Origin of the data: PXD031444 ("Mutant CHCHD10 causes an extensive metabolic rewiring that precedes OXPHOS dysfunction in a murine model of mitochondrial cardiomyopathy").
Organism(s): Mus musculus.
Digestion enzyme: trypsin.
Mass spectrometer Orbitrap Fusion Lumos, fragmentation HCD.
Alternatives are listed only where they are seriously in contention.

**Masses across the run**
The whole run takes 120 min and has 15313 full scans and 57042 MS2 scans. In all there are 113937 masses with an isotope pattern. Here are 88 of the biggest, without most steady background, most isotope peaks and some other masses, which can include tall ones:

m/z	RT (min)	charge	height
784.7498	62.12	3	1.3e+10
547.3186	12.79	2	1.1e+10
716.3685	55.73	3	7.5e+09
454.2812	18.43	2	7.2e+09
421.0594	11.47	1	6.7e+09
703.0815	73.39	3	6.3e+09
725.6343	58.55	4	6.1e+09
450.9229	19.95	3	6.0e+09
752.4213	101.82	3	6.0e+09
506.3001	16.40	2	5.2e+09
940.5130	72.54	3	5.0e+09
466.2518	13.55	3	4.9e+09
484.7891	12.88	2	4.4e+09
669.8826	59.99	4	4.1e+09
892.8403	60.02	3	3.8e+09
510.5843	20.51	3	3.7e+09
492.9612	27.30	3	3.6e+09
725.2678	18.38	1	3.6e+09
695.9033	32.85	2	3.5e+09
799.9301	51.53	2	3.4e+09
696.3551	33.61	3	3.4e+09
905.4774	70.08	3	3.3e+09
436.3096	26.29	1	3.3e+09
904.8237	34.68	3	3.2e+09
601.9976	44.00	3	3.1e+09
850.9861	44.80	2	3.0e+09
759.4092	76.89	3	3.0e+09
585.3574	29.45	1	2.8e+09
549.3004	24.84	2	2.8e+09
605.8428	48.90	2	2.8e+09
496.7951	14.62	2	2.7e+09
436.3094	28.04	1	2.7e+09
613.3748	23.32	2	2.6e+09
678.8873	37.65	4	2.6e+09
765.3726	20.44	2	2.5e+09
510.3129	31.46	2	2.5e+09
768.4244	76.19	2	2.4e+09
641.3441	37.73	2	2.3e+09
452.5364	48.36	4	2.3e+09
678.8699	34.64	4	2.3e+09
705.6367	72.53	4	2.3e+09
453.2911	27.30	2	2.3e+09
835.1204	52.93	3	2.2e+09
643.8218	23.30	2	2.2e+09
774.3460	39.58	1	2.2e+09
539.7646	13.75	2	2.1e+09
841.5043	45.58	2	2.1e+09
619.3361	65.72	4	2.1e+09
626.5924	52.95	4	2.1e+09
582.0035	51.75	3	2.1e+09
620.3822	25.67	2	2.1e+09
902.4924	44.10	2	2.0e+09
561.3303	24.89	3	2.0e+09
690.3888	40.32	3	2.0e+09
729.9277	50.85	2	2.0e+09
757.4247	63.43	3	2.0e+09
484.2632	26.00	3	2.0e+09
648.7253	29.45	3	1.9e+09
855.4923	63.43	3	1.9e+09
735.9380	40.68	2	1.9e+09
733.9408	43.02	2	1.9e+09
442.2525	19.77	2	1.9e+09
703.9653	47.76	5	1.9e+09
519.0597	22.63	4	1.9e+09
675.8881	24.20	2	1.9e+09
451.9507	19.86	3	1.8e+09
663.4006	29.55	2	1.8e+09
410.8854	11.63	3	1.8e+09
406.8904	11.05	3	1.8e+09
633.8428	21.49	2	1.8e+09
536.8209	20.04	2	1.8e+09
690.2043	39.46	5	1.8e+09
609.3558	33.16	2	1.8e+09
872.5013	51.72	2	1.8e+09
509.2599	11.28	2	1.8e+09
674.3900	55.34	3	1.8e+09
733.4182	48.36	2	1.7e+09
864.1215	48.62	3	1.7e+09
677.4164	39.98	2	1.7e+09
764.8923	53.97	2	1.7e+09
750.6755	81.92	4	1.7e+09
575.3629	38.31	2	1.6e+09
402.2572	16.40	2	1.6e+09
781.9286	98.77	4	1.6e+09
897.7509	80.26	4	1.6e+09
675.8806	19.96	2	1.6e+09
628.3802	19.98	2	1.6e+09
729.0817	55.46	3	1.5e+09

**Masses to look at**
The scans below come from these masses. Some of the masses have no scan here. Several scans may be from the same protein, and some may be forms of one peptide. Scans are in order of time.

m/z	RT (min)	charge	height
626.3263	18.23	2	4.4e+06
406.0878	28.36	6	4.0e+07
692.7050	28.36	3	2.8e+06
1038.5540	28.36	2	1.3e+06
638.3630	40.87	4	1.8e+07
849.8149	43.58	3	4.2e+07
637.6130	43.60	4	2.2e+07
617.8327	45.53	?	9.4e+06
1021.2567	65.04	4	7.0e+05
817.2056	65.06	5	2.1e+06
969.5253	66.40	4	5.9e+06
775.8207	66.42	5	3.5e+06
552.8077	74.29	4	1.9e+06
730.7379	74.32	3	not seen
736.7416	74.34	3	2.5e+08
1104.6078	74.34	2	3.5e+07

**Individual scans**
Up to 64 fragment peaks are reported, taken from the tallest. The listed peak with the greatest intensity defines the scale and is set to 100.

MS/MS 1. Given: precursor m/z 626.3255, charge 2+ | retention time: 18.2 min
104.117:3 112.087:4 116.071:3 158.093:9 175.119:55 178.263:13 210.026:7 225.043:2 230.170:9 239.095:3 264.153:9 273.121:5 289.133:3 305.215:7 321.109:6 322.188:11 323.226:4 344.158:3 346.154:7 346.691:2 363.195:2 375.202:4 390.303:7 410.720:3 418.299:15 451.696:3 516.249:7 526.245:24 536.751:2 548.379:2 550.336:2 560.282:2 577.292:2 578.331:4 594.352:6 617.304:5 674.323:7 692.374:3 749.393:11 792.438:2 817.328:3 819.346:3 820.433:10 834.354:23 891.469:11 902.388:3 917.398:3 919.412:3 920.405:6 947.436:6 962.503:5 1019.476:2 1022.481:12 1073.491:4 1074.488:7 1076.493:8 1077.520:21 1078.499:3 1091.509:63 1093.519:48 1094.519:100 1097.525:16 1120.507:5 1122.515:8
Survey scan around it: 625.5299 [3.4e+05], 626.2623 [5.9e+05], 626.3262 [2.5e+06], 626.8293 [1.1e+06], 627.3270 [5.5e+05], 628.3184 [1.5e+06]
Annotation: 175.12 -> y1 +R; 560.28 -> y6; 617.30 -> y7 +G; 674.32 -> y8 +G; 834.35 -> y9 +C(cam); 418.30 -> b1 +(tmtpro)-L; 578.33 -> b2 +C(cam); 692.37 -> b4 +GG; 749.39 -> b5 +G; 820.43 -> b6 +A; 891.47 -> b7 +A; 962.50 -> b8 +A; 158.09 -> y1-NH3; 273.12 -> y2-NH3; 344.16 -> y3-NH3; 817.33 -> y9-NH3; 390.30 -> a1; 550.34 -> a2; 792.44 -> a6; 112.09 -> immonium R-NH3; 305.22 -> whole tag
Possible sequences:
- (tmtpro)-LC(cam)GGGAAADR (secure, 99%)

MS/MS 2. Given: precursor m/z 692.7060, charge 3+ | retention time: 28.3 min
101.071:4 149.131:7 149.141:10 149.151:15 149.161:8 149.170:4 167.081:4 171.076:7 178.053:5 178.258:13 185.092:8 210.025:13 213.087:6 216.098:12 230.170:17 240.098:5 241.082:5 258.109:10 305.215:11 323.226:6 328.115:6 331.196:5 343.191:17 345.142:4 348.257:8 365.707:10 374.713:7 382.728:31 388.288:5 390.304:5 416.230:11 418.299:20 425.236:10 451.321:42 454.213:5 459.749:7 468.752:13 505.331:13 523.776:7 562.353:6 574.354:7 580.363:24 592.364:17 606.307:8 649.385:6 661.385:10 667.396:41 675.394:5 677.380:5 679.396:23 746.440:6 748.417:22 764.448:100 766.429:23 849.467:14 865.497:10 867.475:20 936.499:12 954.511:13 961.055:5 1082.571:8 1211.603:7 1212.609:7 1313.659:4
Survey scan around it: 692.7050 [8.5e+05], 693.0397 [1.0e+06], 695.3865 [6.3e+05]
Annotation: 451.32 -> y1 +K(tmtpro); 580.36 -> y2 +E; 667.40 -> y3 +S; 764.45 -> y4 +P; 382.73 -> y4++; 865.50 -> y5 +T; 418.30 -> b1 +(tmtpro)-L; 505.33 -> b2 +S; 592.36 -> b3 +S; 679.40 -> b4 +S; 766.43 -> b5 +S; 867.48 -> b6 +T; 954.51 -> b7 +S; 1082.57 -> b8 +Q; 1211.60 -> b9 +E; 562.35 -> y2-H2O; 649.39 -> y3-H2O; 746.44 -> y4-H2O; 574.35 -> b3-H2O; 661.39 -> b4-H2O; 748.42 -> b5-H2O; 849.47 -> b6-H2O; 936.50 -> b7-H2O; 390.30 -> a1; 167.08 -> int. PS-H2O; 185.09 -> int. PS; 216.10 -> int. SQ; 240.10 -> int. QE-H2O; 258.11 -> int. QE; 345.14 -> int. SQE; 101.07 -> immonium Q; 305.22 -> whole tag; 1212.61 -> b9 13C
Possible sequences:
- (tmtpro)-LSSSSTSQETPSEK(tmtpro) (secure, 99%)

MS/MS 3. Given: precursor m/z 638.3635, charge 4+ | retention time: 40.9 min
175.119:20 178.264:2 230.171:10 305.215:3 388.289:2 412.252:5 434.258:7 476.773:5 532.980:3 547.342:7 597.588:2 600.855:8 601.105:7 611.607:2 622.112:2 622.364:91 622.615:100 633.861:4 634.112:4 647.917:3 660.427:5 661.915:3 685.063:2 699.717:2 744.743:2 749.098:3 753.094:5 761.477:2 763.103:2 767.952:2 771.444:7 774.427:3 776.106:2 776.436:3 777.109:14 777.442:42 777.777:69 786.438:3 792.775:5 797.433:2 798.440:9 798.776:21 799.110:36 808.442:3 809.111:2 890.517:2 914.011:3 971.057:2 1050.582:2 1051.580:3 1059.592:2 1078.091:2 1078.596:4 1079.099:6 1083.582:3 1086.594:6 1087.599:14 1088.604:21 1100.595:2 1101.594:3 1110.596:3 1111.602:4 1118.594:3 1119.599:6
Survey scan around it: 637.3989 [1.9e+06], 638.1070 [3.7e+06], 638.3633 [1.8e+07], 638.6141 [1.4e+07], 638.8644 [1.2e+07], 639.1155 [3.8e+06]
Annotation: 175.12 -> y1 +R; 412.25 -> y4++ +TK(tmtpro)D; 476.77 -> y5++ +E; 434.26 -> b1 +(tmtpro)-E; 547.34 -> b2 +L; 660.43 -> b3 +I; 761.48 -> b4 +T; 890.52 -> b5 +E; 661.92 -> b6++ +K(tmtpro); 792.78 -> b12+++; 1050.58 -> y12-NH3++; 622.36 -> precursor-CH4SO++++; 633.86 -> precursor-H2O++++; 634.11 -> precursor-NH3++++; 305.22 -> whole tag; 622.62 -> precursor-CH4SO++++ 13C
Possible sequences:
- (tmtpro)-ELITEK(tmtpro)M(ox)EETK(tmtpro)DR (probable, 90%)

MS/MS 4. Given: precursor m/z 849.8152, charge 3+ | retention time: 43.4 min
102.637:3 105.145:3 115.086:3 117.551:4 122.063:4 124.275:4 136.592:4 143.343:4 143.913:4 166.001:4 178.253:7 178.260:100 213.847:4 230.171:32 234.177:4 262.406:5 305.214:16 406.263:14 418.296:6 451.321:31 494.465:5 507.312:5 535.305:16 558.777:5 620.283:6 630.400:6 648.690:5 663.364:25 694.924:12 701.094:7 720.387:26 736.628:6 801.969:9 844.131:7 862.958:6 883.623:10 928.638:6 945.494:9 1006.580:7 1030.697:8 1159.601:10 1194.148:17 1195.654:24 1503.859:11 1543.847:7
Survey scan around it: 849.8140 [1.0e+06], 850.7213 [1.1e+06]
Annotation: 451.32 -> y1 +K(tmtpro); 883.62 -> y2 +K(tmtpro); 1030.70 -> y3 +F; 630.40 -> y5++ +TQ; 694.92 -> y6++ +E; 1503.86 -> y7 +D; 801.97 -> y8++ +V; 406.26 -> b1 +(tmtpro)-T; 535.31 -> b2 +E; 663.36 -> b3 +Q; 720.39 -> b4 +G; 945.49 -> b6 +PQ; 1159.60 -> b8 +VD; 507.31 -> a2; 844.13 -> precursor-NH3+++; 305.21 -> whole tag
Possible sequences:
- (tmtpro)-TEQGPQVDETQFK(tmtpro)K(tmtpro) (secure, 99%)

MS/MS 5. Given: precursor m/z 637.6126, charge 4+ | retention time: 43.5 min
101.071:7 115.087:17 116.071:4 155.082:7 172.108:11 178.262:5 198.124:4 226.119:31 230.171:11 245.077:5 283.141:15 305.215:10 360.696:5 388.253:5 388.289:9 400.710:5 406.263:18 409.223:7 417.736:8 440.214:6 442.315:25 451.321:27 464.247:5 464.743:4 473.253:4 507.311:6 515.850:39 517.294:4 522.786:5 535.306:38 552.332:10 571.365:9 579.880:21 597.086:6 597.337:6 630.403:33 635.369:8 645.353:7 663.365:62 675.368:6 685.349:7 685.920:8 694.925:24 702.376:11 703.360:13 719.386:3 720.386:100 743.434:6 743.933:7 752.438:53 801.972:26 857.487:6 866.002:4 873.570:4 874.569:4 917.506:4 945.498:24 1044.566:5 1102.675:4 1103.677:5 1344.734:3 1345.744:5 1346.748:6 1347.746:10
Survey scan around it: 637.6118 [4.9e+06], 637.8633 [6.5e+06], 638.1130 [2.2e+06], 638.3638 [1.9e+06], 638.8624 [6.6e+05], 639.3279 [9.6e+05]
Same neutral mass as scan 4, at another charge and at about the same time. The peaks in common include that scan's b2, b3, b4, b6, y1, y5++, y6++ and y8++.
Annotation: 451.32 -> y1 +K(tmtpro); 442.32 -> y2++ +K(tmtpro); 515.85 -> y3++ +F; 579.88 -> y4++ +Q; 630.40 -> y5++ +T; 694.93 -> y6++ +E; 752.44 -> y7++ +D; 801.97 -> y8++ +V; 866.00 -> y9++ +Q; 406.26 -> b1 +(tmtpro)-T; 535.31 -> b2 +E; 663.37 -> b3 +Q; 720.39 -> b4 +G; 945.50 -> b6 +PQ; 1044.57 -> b7 +V; 571.37 -> y4-NH3++; 685.92 -> y6-H2O++; 743.43 -> y7-H2O++; 857.49 -> y9-NH3++; 517.29 -> b2-H2O; 645.35 -> b3-H2O; 702.38 -> b4-H2O; 703.36 -> b4-NH3; 507.31 -> a2; 635.37 -> a3; 917.51 -> a6; 155.08 -> int. GP; 198.12 -> int. PQ-CO; 226.12 -> int. PQ; 245.08 -> int. DE; 283.14 -> int. QGP; 440.21 -> int. PQVD; 101.07 -> immonium Q; 305.22 -> whole tag; 743.93 -> y7-H2O++ 13C
Possible sequences:
- (tmtpro)-TEQGPQVDETQFK(tmtpro)K(tmtpro) (secure, 99%)

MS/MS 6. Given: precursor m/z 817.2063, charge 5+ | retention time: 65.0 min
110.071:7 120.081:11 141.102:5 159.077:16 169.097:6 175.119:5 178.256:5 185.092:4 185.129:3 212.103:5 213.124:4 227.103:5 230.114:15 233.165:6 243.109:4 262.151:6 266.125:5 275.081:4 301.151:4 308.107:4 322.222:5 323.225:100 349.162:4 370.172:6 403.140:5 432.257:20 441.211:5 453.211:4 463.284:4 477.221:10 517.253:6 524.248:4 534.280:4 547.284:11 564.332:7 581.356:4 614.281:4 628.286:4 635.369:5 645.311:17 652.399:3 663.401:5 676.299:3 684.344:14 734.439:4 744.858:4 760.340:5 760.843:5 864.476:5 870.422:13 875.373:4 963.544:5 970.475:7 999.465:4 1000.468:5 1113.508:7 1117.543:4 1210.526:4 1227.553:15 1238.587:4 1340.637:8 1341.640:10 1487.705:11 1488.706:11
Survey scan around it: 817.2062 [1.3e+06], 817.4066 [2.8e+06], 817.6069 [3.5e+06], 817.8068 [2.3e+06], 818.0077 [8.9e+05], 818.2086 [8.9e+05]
Annotation: 175.12 -> y1 +R; 262.15 -> y2 +S; 432.26 -> y4 +AV; 547.28 -> y5 +D; 684.34 -> y6 +H; 870.42 -> y7 +W; 999.47 -> y8 +E; 1113.51 -> y9 +N; 1227.55 -> y10 +N; 614.28 -> y10++; 1340.64 -> y11 +I; 1487.71 -> y12 +F; 463.28 -> b2 +(tmtpro)-SA; 864.48 -> b7; 963.54 -> b8 +V; 1210.53 -> y10-NH3; 349.16 -> int. PNH; 403.14 -> int. C(cam)NQ; 477.22 -> int. PNHQ; 517.25 -> int. PAPNH; 645.31 -> int. PAPNHQ; 110.07 -> immonium H; 120.08 -> immonium F; 1000.47 -> y8 13C; 1341.64 -> y11 13C; 1488.71 -> y12 13C
Possible sequences:
- (tmtpro)-SAAATSAVPAPNHQPEVFC(cam)NQIFINNEWHDAVSR (probable, 90%)

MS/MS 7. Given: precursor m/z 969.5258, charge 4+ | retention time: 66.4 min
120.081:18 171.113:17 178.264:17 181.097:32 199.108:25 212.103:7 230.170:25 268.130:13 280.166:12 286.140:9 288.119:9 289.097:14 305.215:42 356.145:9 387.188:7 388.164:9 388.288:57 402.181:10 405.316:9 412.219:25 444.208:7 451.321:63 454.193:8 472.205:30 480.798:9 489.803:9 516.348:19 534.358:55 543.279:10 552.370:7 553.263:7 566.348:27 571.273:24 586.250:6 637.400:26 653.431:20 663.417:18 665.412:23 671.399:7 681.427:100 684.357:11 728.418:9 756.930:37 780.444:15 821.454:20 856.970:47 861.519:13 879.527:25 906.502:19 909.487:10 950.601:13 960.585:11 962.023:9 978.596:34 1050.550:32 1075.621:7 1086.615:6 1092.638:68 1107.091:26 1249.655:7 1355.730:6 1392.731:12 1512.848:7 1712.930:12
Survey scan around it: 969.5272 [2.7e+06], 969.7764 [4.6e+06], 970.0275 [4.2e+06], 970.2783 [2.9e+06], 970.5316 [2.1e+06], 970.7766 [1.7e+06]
Annotation: 451.32 -> y1 +K(tmtpro); 566.35 -> y2 +D; 665.41 -> y3 +V; 780.44 -> y4 +D; 909.49 -> y5 +E; 671.40 -> y6++ +K(tmtpro); 728.42 -> y7++ +N; 1512.85 -> y8 +G; 756.93 -> y8++; 821.45 -> y9++ +E; 1712.93 -> y10 +A; 856.97 -> y10++; 906.50 -> y11++ +V; 1050.55 -> y13++ +C(cam)Q; 1107.09 -> y14++ +I; 1249.66 -> y17++ +GEV; 534.36 -> b2 +K(tmtpro)T; 681.43 -> b3 +F; 879.53 -> b5 +PT; 978.60 -> b6 +V; 489.80 -> b6++; 1092.64 -> b7 +N; 962.02 -> y12-NH3++; 516.35 -> b2-H2O; 663.42 -> b3-H2O; 861.52 -> b5-H2O; 960.59 -> b6-H2O; 480.80 -> b6-H2O++; 1075.62 -> b7-NH3; 405.32 -> a1; 653.43 -> a3; 950.60 -> a6; 171.11 -> int. VA; 181.10 -> int. PT-H2O; 199.11 -> int. PT; 212.10 -> int. NP; 268.13 -> int. PST-H2O; 286.14 -> int. PST; 288.12 -> int. TGE; 289.10 -> int. C(cam)Q; 387.19 -> int. TGEV; 388.16 -> int. C(cam)QV; 402.18 -> int. IC(cam)Q; 412.22 -> int. PTVN; 472.21 -> int. PSTGE; 571.27 -> int. PSTGEV; 120.08 -> immonium F; 305.22 -> whole tag
Possible sequences:
- K(tmtpro)TFPTVNPSTGEVIC(cam)QVAEGNK(tmtpro)EDVDK(tmtpro) (secure, 99%)

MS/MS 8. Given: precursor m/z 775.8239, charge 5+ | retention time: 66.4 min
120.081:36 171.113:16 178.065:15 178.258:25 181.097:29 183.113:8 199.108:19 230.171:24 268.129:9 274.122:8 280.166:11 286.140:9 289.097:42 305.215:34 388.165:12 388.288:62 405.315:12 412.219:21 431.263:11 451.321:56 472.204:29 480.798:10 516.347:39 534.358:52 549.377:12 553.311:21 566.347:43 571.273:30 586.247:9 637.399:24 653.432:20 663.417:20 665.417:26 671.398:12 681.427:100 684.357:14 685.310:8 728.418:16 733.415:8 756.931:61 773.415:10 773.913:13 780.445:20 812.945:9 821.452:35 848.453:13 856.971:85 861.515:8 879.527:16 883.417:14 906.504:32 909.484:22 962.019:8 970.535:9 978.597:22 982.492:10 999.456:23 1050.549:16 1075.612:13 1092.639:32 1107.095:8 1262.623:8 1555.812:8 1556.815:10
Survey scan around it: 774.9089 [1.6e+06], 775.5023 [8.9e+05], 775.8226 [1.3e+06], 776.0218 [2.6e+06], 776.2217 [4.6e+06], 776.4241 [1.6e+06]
The same neutral mass as scan 7, at another charge and at about the same time. Shared peaks include that scan's y6++, y7++, y8++, y9++, y10++, y11++, y13++ and y14++.
Annotation: 451.32 -> y1 +K(tmtpro); 566.35 -> y2 +D; 665.42 -> y3 +V; 780.45 -> y4 +D; 909.48 -> y5 +E; 671.40 -> y6++ +K(tmtpro); 728.42 -> y7++ +N; 756.93 -> y8++ +G; 821.45 -> y9++ +E; 856.97 -> y10++ +A; 906.50 -> y11++ +V; 970.54 -> y12++ +Q; 1050.55 -> y13++ +C(cam); 1107.10 -> y14++ +I; 534.36 -> b2 +K(tmtpro)T; 681.43 -> b3 +F; 879.53 -> b5 +PT; 978.60 -> b6 +V; 1092.64 -> b7 +N; 812.95 -> y9-NH3++; 848.45 -> y10-NH3++; 962.02 -> y12-NH3++; 516.35 -> b2-H2O; 663.42 -> b3-H2O; 861.52 -> b5-H2O; 431.26 -> b5-H2O++; 480.80 -> b6-H2O++; 1075.61 -> b7-NH3; 773.42 -> b12-H2O++; 773.91 -> b12-NH3++; 405.32 -> a1; 653.43 -> a3; 171.11 -> int. VA; 181.10 -> int. PT-H2O; 199.11 -> int. PT; 268.13 -> int. PST-H2O; 274.12 -> int. IC(cam); 286.14 -> int. PST; 289.10 -> int. C(cam)Q; 388.17 -> int. C(cam)QV; 412.22 -> int. PTVN; 472.20 -> int. PSTGE; 571.27 -> int. PSTGEV; 733.42 -> int. EGNK(tmtpro); 120.08 -> immonium F; 305.22 -> whole tag
Possible sequences:
- K(tmtpro)TFPTVNPSTGEVIC(cam)QVAEGNK(tmtpro)EDVDK(tmtpro) (secure, 99%)

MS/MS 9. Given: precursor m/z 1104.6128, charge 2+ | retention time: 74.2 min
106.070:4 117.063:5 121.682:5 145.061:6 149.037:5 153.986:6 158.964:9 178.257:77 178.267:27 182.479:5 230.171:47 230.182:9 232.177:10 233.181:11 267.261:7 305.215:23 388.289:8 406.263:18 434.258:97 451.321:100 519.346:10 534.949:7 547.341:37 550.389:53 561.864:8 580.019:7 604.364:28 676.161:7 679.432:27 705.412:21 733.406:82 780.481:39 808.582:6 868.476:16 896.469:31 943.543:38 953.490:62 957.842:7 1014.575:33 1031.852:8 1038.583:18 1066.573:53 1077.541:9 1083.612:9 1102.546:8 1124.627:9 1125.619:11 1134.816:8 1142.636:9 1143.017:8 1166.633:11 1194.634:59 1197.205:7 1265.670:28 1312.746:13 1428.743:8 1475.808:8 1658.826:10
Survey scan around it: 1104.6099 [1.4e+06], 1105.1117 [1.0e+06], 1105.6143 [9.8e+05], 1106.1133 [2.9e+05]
Annotation: 451.32 -> y1 +K(tmtpro); 550.39 -> y2 +V; 679.43 -> y3 +E; 780.48 -> y4 +T; 943.54 -> y5 +Y; 1014.58 -> y6 +A; 1142.64 -> y7 +Q; 1312.75 -> y9 +GL; 1475.81 -> y10 +Y; 434.26 -> b1 +(tmtpro)-E; 547.34 -> b2 +L; 604.36 -> b3 +G; 733.41 -> b4 +E; 896.47 -> b5 +Y; 953.49 -> b6 +G; 1066.57 -> b7 +L; 1194.63 -> b8 +Q; 1265.67 -> b9 +A; 1428.74 -> b10 +Y; 1658.83 -> b12 +TE; 1124.63 -> y7-H2O; 1125.62 -> y7-NH3; 406.26 -> a1; 519.35 -> a2; 705.41 -> a4; 868.48 -> a5; 1038.58 -> a7; 1166.63 -> a8; 305.22 -> whole tag
Possible sequences:
- (tmtpro)-ELGEYGLQAYTEVK(tmtpro) (secure, 99%)

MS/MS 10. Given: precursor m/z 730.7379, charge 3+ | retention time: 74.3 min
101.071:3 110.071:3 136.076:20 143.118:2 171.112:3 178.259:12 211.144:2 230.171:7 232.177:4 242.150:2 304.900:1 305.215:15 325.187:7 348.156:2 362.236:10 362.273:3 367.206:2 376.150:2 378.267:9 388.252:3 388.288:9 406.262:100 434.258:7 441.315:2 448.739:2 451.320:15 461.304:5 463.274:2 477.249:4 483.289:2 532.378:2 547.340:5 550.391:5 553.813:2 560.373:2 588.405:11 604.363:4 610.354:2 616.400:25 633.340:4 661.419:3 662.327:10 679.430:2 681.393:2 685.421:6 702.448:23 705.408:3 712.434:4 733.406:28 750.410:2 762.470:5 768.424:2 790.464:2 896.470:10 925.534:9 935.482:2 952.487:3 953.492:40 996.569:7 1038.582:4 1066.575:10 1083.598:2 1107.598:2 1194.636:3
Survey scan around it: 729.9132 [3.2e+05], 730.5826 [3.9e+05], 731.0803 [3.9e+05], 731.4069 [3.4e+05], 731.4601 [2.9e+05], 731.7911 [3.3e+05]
Against scan 9, this peptide measures about 18.02 Da lighter. The peaks in common include scan 9's b4, b5, b6, b7, b8, y1, y2 and y3. Shifted by that mass: that scan's y4 to 762.47, y5 to 925.53, y6 to 996.57.
Annotation: 451.32 -> y1 +K(tmtpro); 550.39 -> y2 +V; 679.43 -> y3 +E; 762.47 -> y4 +T(-h2o); 925.53 -> y5 +Y; 463.27 -> y5++; 996.57 -> y6 +A; 434.26 -> b1 +(tmtpro)-E; 547.34 -> b2 +L; 604.36 -> b3 +G; 733.41 -> b4 +E; 896.47 -> b5 +Y; 953.49 -> b6 +G; 1066.58 -> b7 +L; 1194.64 -> b8 +Q; 532.38 -> y2-H2O; 661.42 -> y3-H2O; 1107.60 -> y7-NH3; 553.81 -> y7-H2O++; 610.35 -> y8-H2O++; 935.48 -> b6-H2O; 406.26 -> a1; 705.41 -> a4; 1038.58 -> a7; 143.12 -> int. LG-CO; 171.11 -> int. LG; 242.15 -> int. LQ; 376.15 -> int. YT(-h2o)E; 101.07 -> immonium Q; 136.08 -> immonium Y; 305.22 -> whole tag
Possible sequences:
- (tmtpro)-ELGEYGLQAYT(-h2o)EVK(tmtpro) (favoured, 75%)
- (tmtpro)-ELGEYGLQAYTE(-h2o)VK(tmtpro) (outside chance, 10%)
The site of the modification is ambiguous.

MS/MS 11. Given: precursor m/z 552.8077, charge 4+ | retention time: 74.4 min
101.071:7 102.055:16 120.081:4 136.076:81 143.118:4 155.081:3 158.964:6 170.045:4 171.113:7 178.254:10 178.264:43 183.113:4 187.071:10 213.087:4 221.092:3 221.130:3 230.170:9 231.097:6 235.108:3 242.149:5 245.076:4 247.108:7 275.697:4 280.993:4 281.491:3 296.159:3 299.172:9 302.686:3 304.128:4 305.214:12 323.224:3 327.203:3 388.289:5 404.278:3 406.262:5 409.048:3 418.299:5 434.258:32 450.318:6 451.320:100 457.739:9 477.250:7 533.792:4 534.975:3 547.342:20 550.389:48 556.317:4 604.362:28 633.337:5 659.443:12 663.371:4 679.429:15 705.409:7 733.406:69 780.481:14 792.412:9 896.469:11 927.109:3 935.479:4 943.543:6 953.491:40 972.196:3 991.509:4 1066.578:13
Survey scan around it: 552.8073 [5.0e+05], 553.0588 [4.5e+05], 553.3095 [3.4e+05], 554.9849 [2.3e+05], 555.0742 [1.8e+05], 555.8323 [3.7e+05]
Same neutral mass as scan 9, at another charge and at about the same time. Recurring here: scan 9's b5, b6, b7, y1, y2, y3, y4 and y5.
Annotation: 451.32 -> y1 +K(tmtpro); 550.39 -> y2 +V; 275.70 -> y2++; 679.43 -> y3 +E; 780.48 -> y4 +T; 943.54 -> y5 +Y; 434.26 -> b1 +(tmtpro)-E; 547.34 -> b2 +L; 604.36 -> b3 +G; 733.41 -> b4 +E; 896.47 -> b5 +Y; 953.49 -> b6 +G; 1066.58 -> b7 +L; 935.48 -> b6-H2O; 406.26 -> a1; 705.41 -> a4; 143.12 -> int. LG-CO; 171.11 -> int. LG; 187.07 -> int. GE; 213.09 -> int. TE-H2O; 221.09 -> int. YG; 231.10 -> int. TE; 235.11 -> int. AY; 242.15 -> int. LQ; 299.17 -> int. GLQ; 101.07 -> immonium Q; 102.06 -> immonium E; 136.08 -> immonium Y; 305.21 -> whole tag
Possible sequences:
- (tmtpro)-ELGEYGLQAYTEVK(tmtpro) (secure, 99%)

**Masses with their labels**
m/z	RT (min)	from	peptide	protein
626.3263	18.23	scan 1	(tmtpro)-LC(cam)GGGAAADR	Aldh2
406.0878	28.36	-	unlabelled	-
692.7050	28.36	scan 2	(tmtpro)-LSSSSTSQETPSEK(tmtpro)	Fam210a
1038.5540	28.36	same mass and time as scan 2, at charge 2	(tmtpro)-LSSSSTSQETPSEK(tmtpro)	Fam210a
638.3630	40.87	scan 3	(tmtpro)-ELITEK(tmtpro)M(ox)EETK(tmtpro)DR	Fam210a
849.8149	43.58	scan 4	(tmtpro)-TEQGPQVDETQFK(tmtpro)K(tmtpro)	Aldh2
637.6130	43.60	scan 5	(tmtpro)-TEQGPQVDETQFK(tmtpro)K(tmtpro)	Aldh2
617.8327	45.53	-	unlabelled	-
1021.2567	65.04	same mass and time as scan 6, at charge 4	(tmtpro)-SAAATSAVPAPNHQPEVFC(cam)NQIFINNEWHDAVSR	Aldh2
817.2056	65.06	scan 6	(tmtpro)-SAAATSAVPAPNHQPEVFC(cam)NQIFINNEWHDAVSR	Aldh2
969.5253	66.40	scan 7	K(tmtpro)TFPTVNPSTGEVIC(cam)QVAEGNK(tmtpro)EDVDK(tmtpro)	Aldh2
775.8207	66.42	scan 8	K(tmtpro)TFPTVNPSTGEVIC(cam)QVAEGNK(tmtpro)EDVDK(tmtpro)	Aldh2
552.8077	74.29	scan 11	(tmtpro)-ELGEYGLQAYTEVK(tmtpro)	Aldh2
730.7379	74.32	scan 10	(tmtpro)-ELGEYGLQAYT(-h2o)EVK(tmtpro) (site uncertain)	Aldh2
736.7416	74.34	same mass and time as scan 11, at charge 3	(tmtpro)-ELGEYGLQAYTEVK(tmtpro)	Aldh2
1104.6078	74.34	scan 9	(tmtpro)-ELGEYGLQAYTEVK(tmtpro)	Aldh2

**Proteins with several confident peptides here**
- Scans 1, 4, 5, 6, 7, 8, 9, 10 and 11: 5 peptides of Aldehyde dehydrogenase, mitochondrial (Aldh2, P47738). These scans cover residues 20-80, 358-371, 387-396 and 495-508 of its 519 residues.
- Scans 2 and 3: 2 peptides of Protein FAM210A (Fam210a, Q8BGY7). These scans cover residues 96-109 and 242-254 of its 273 residues.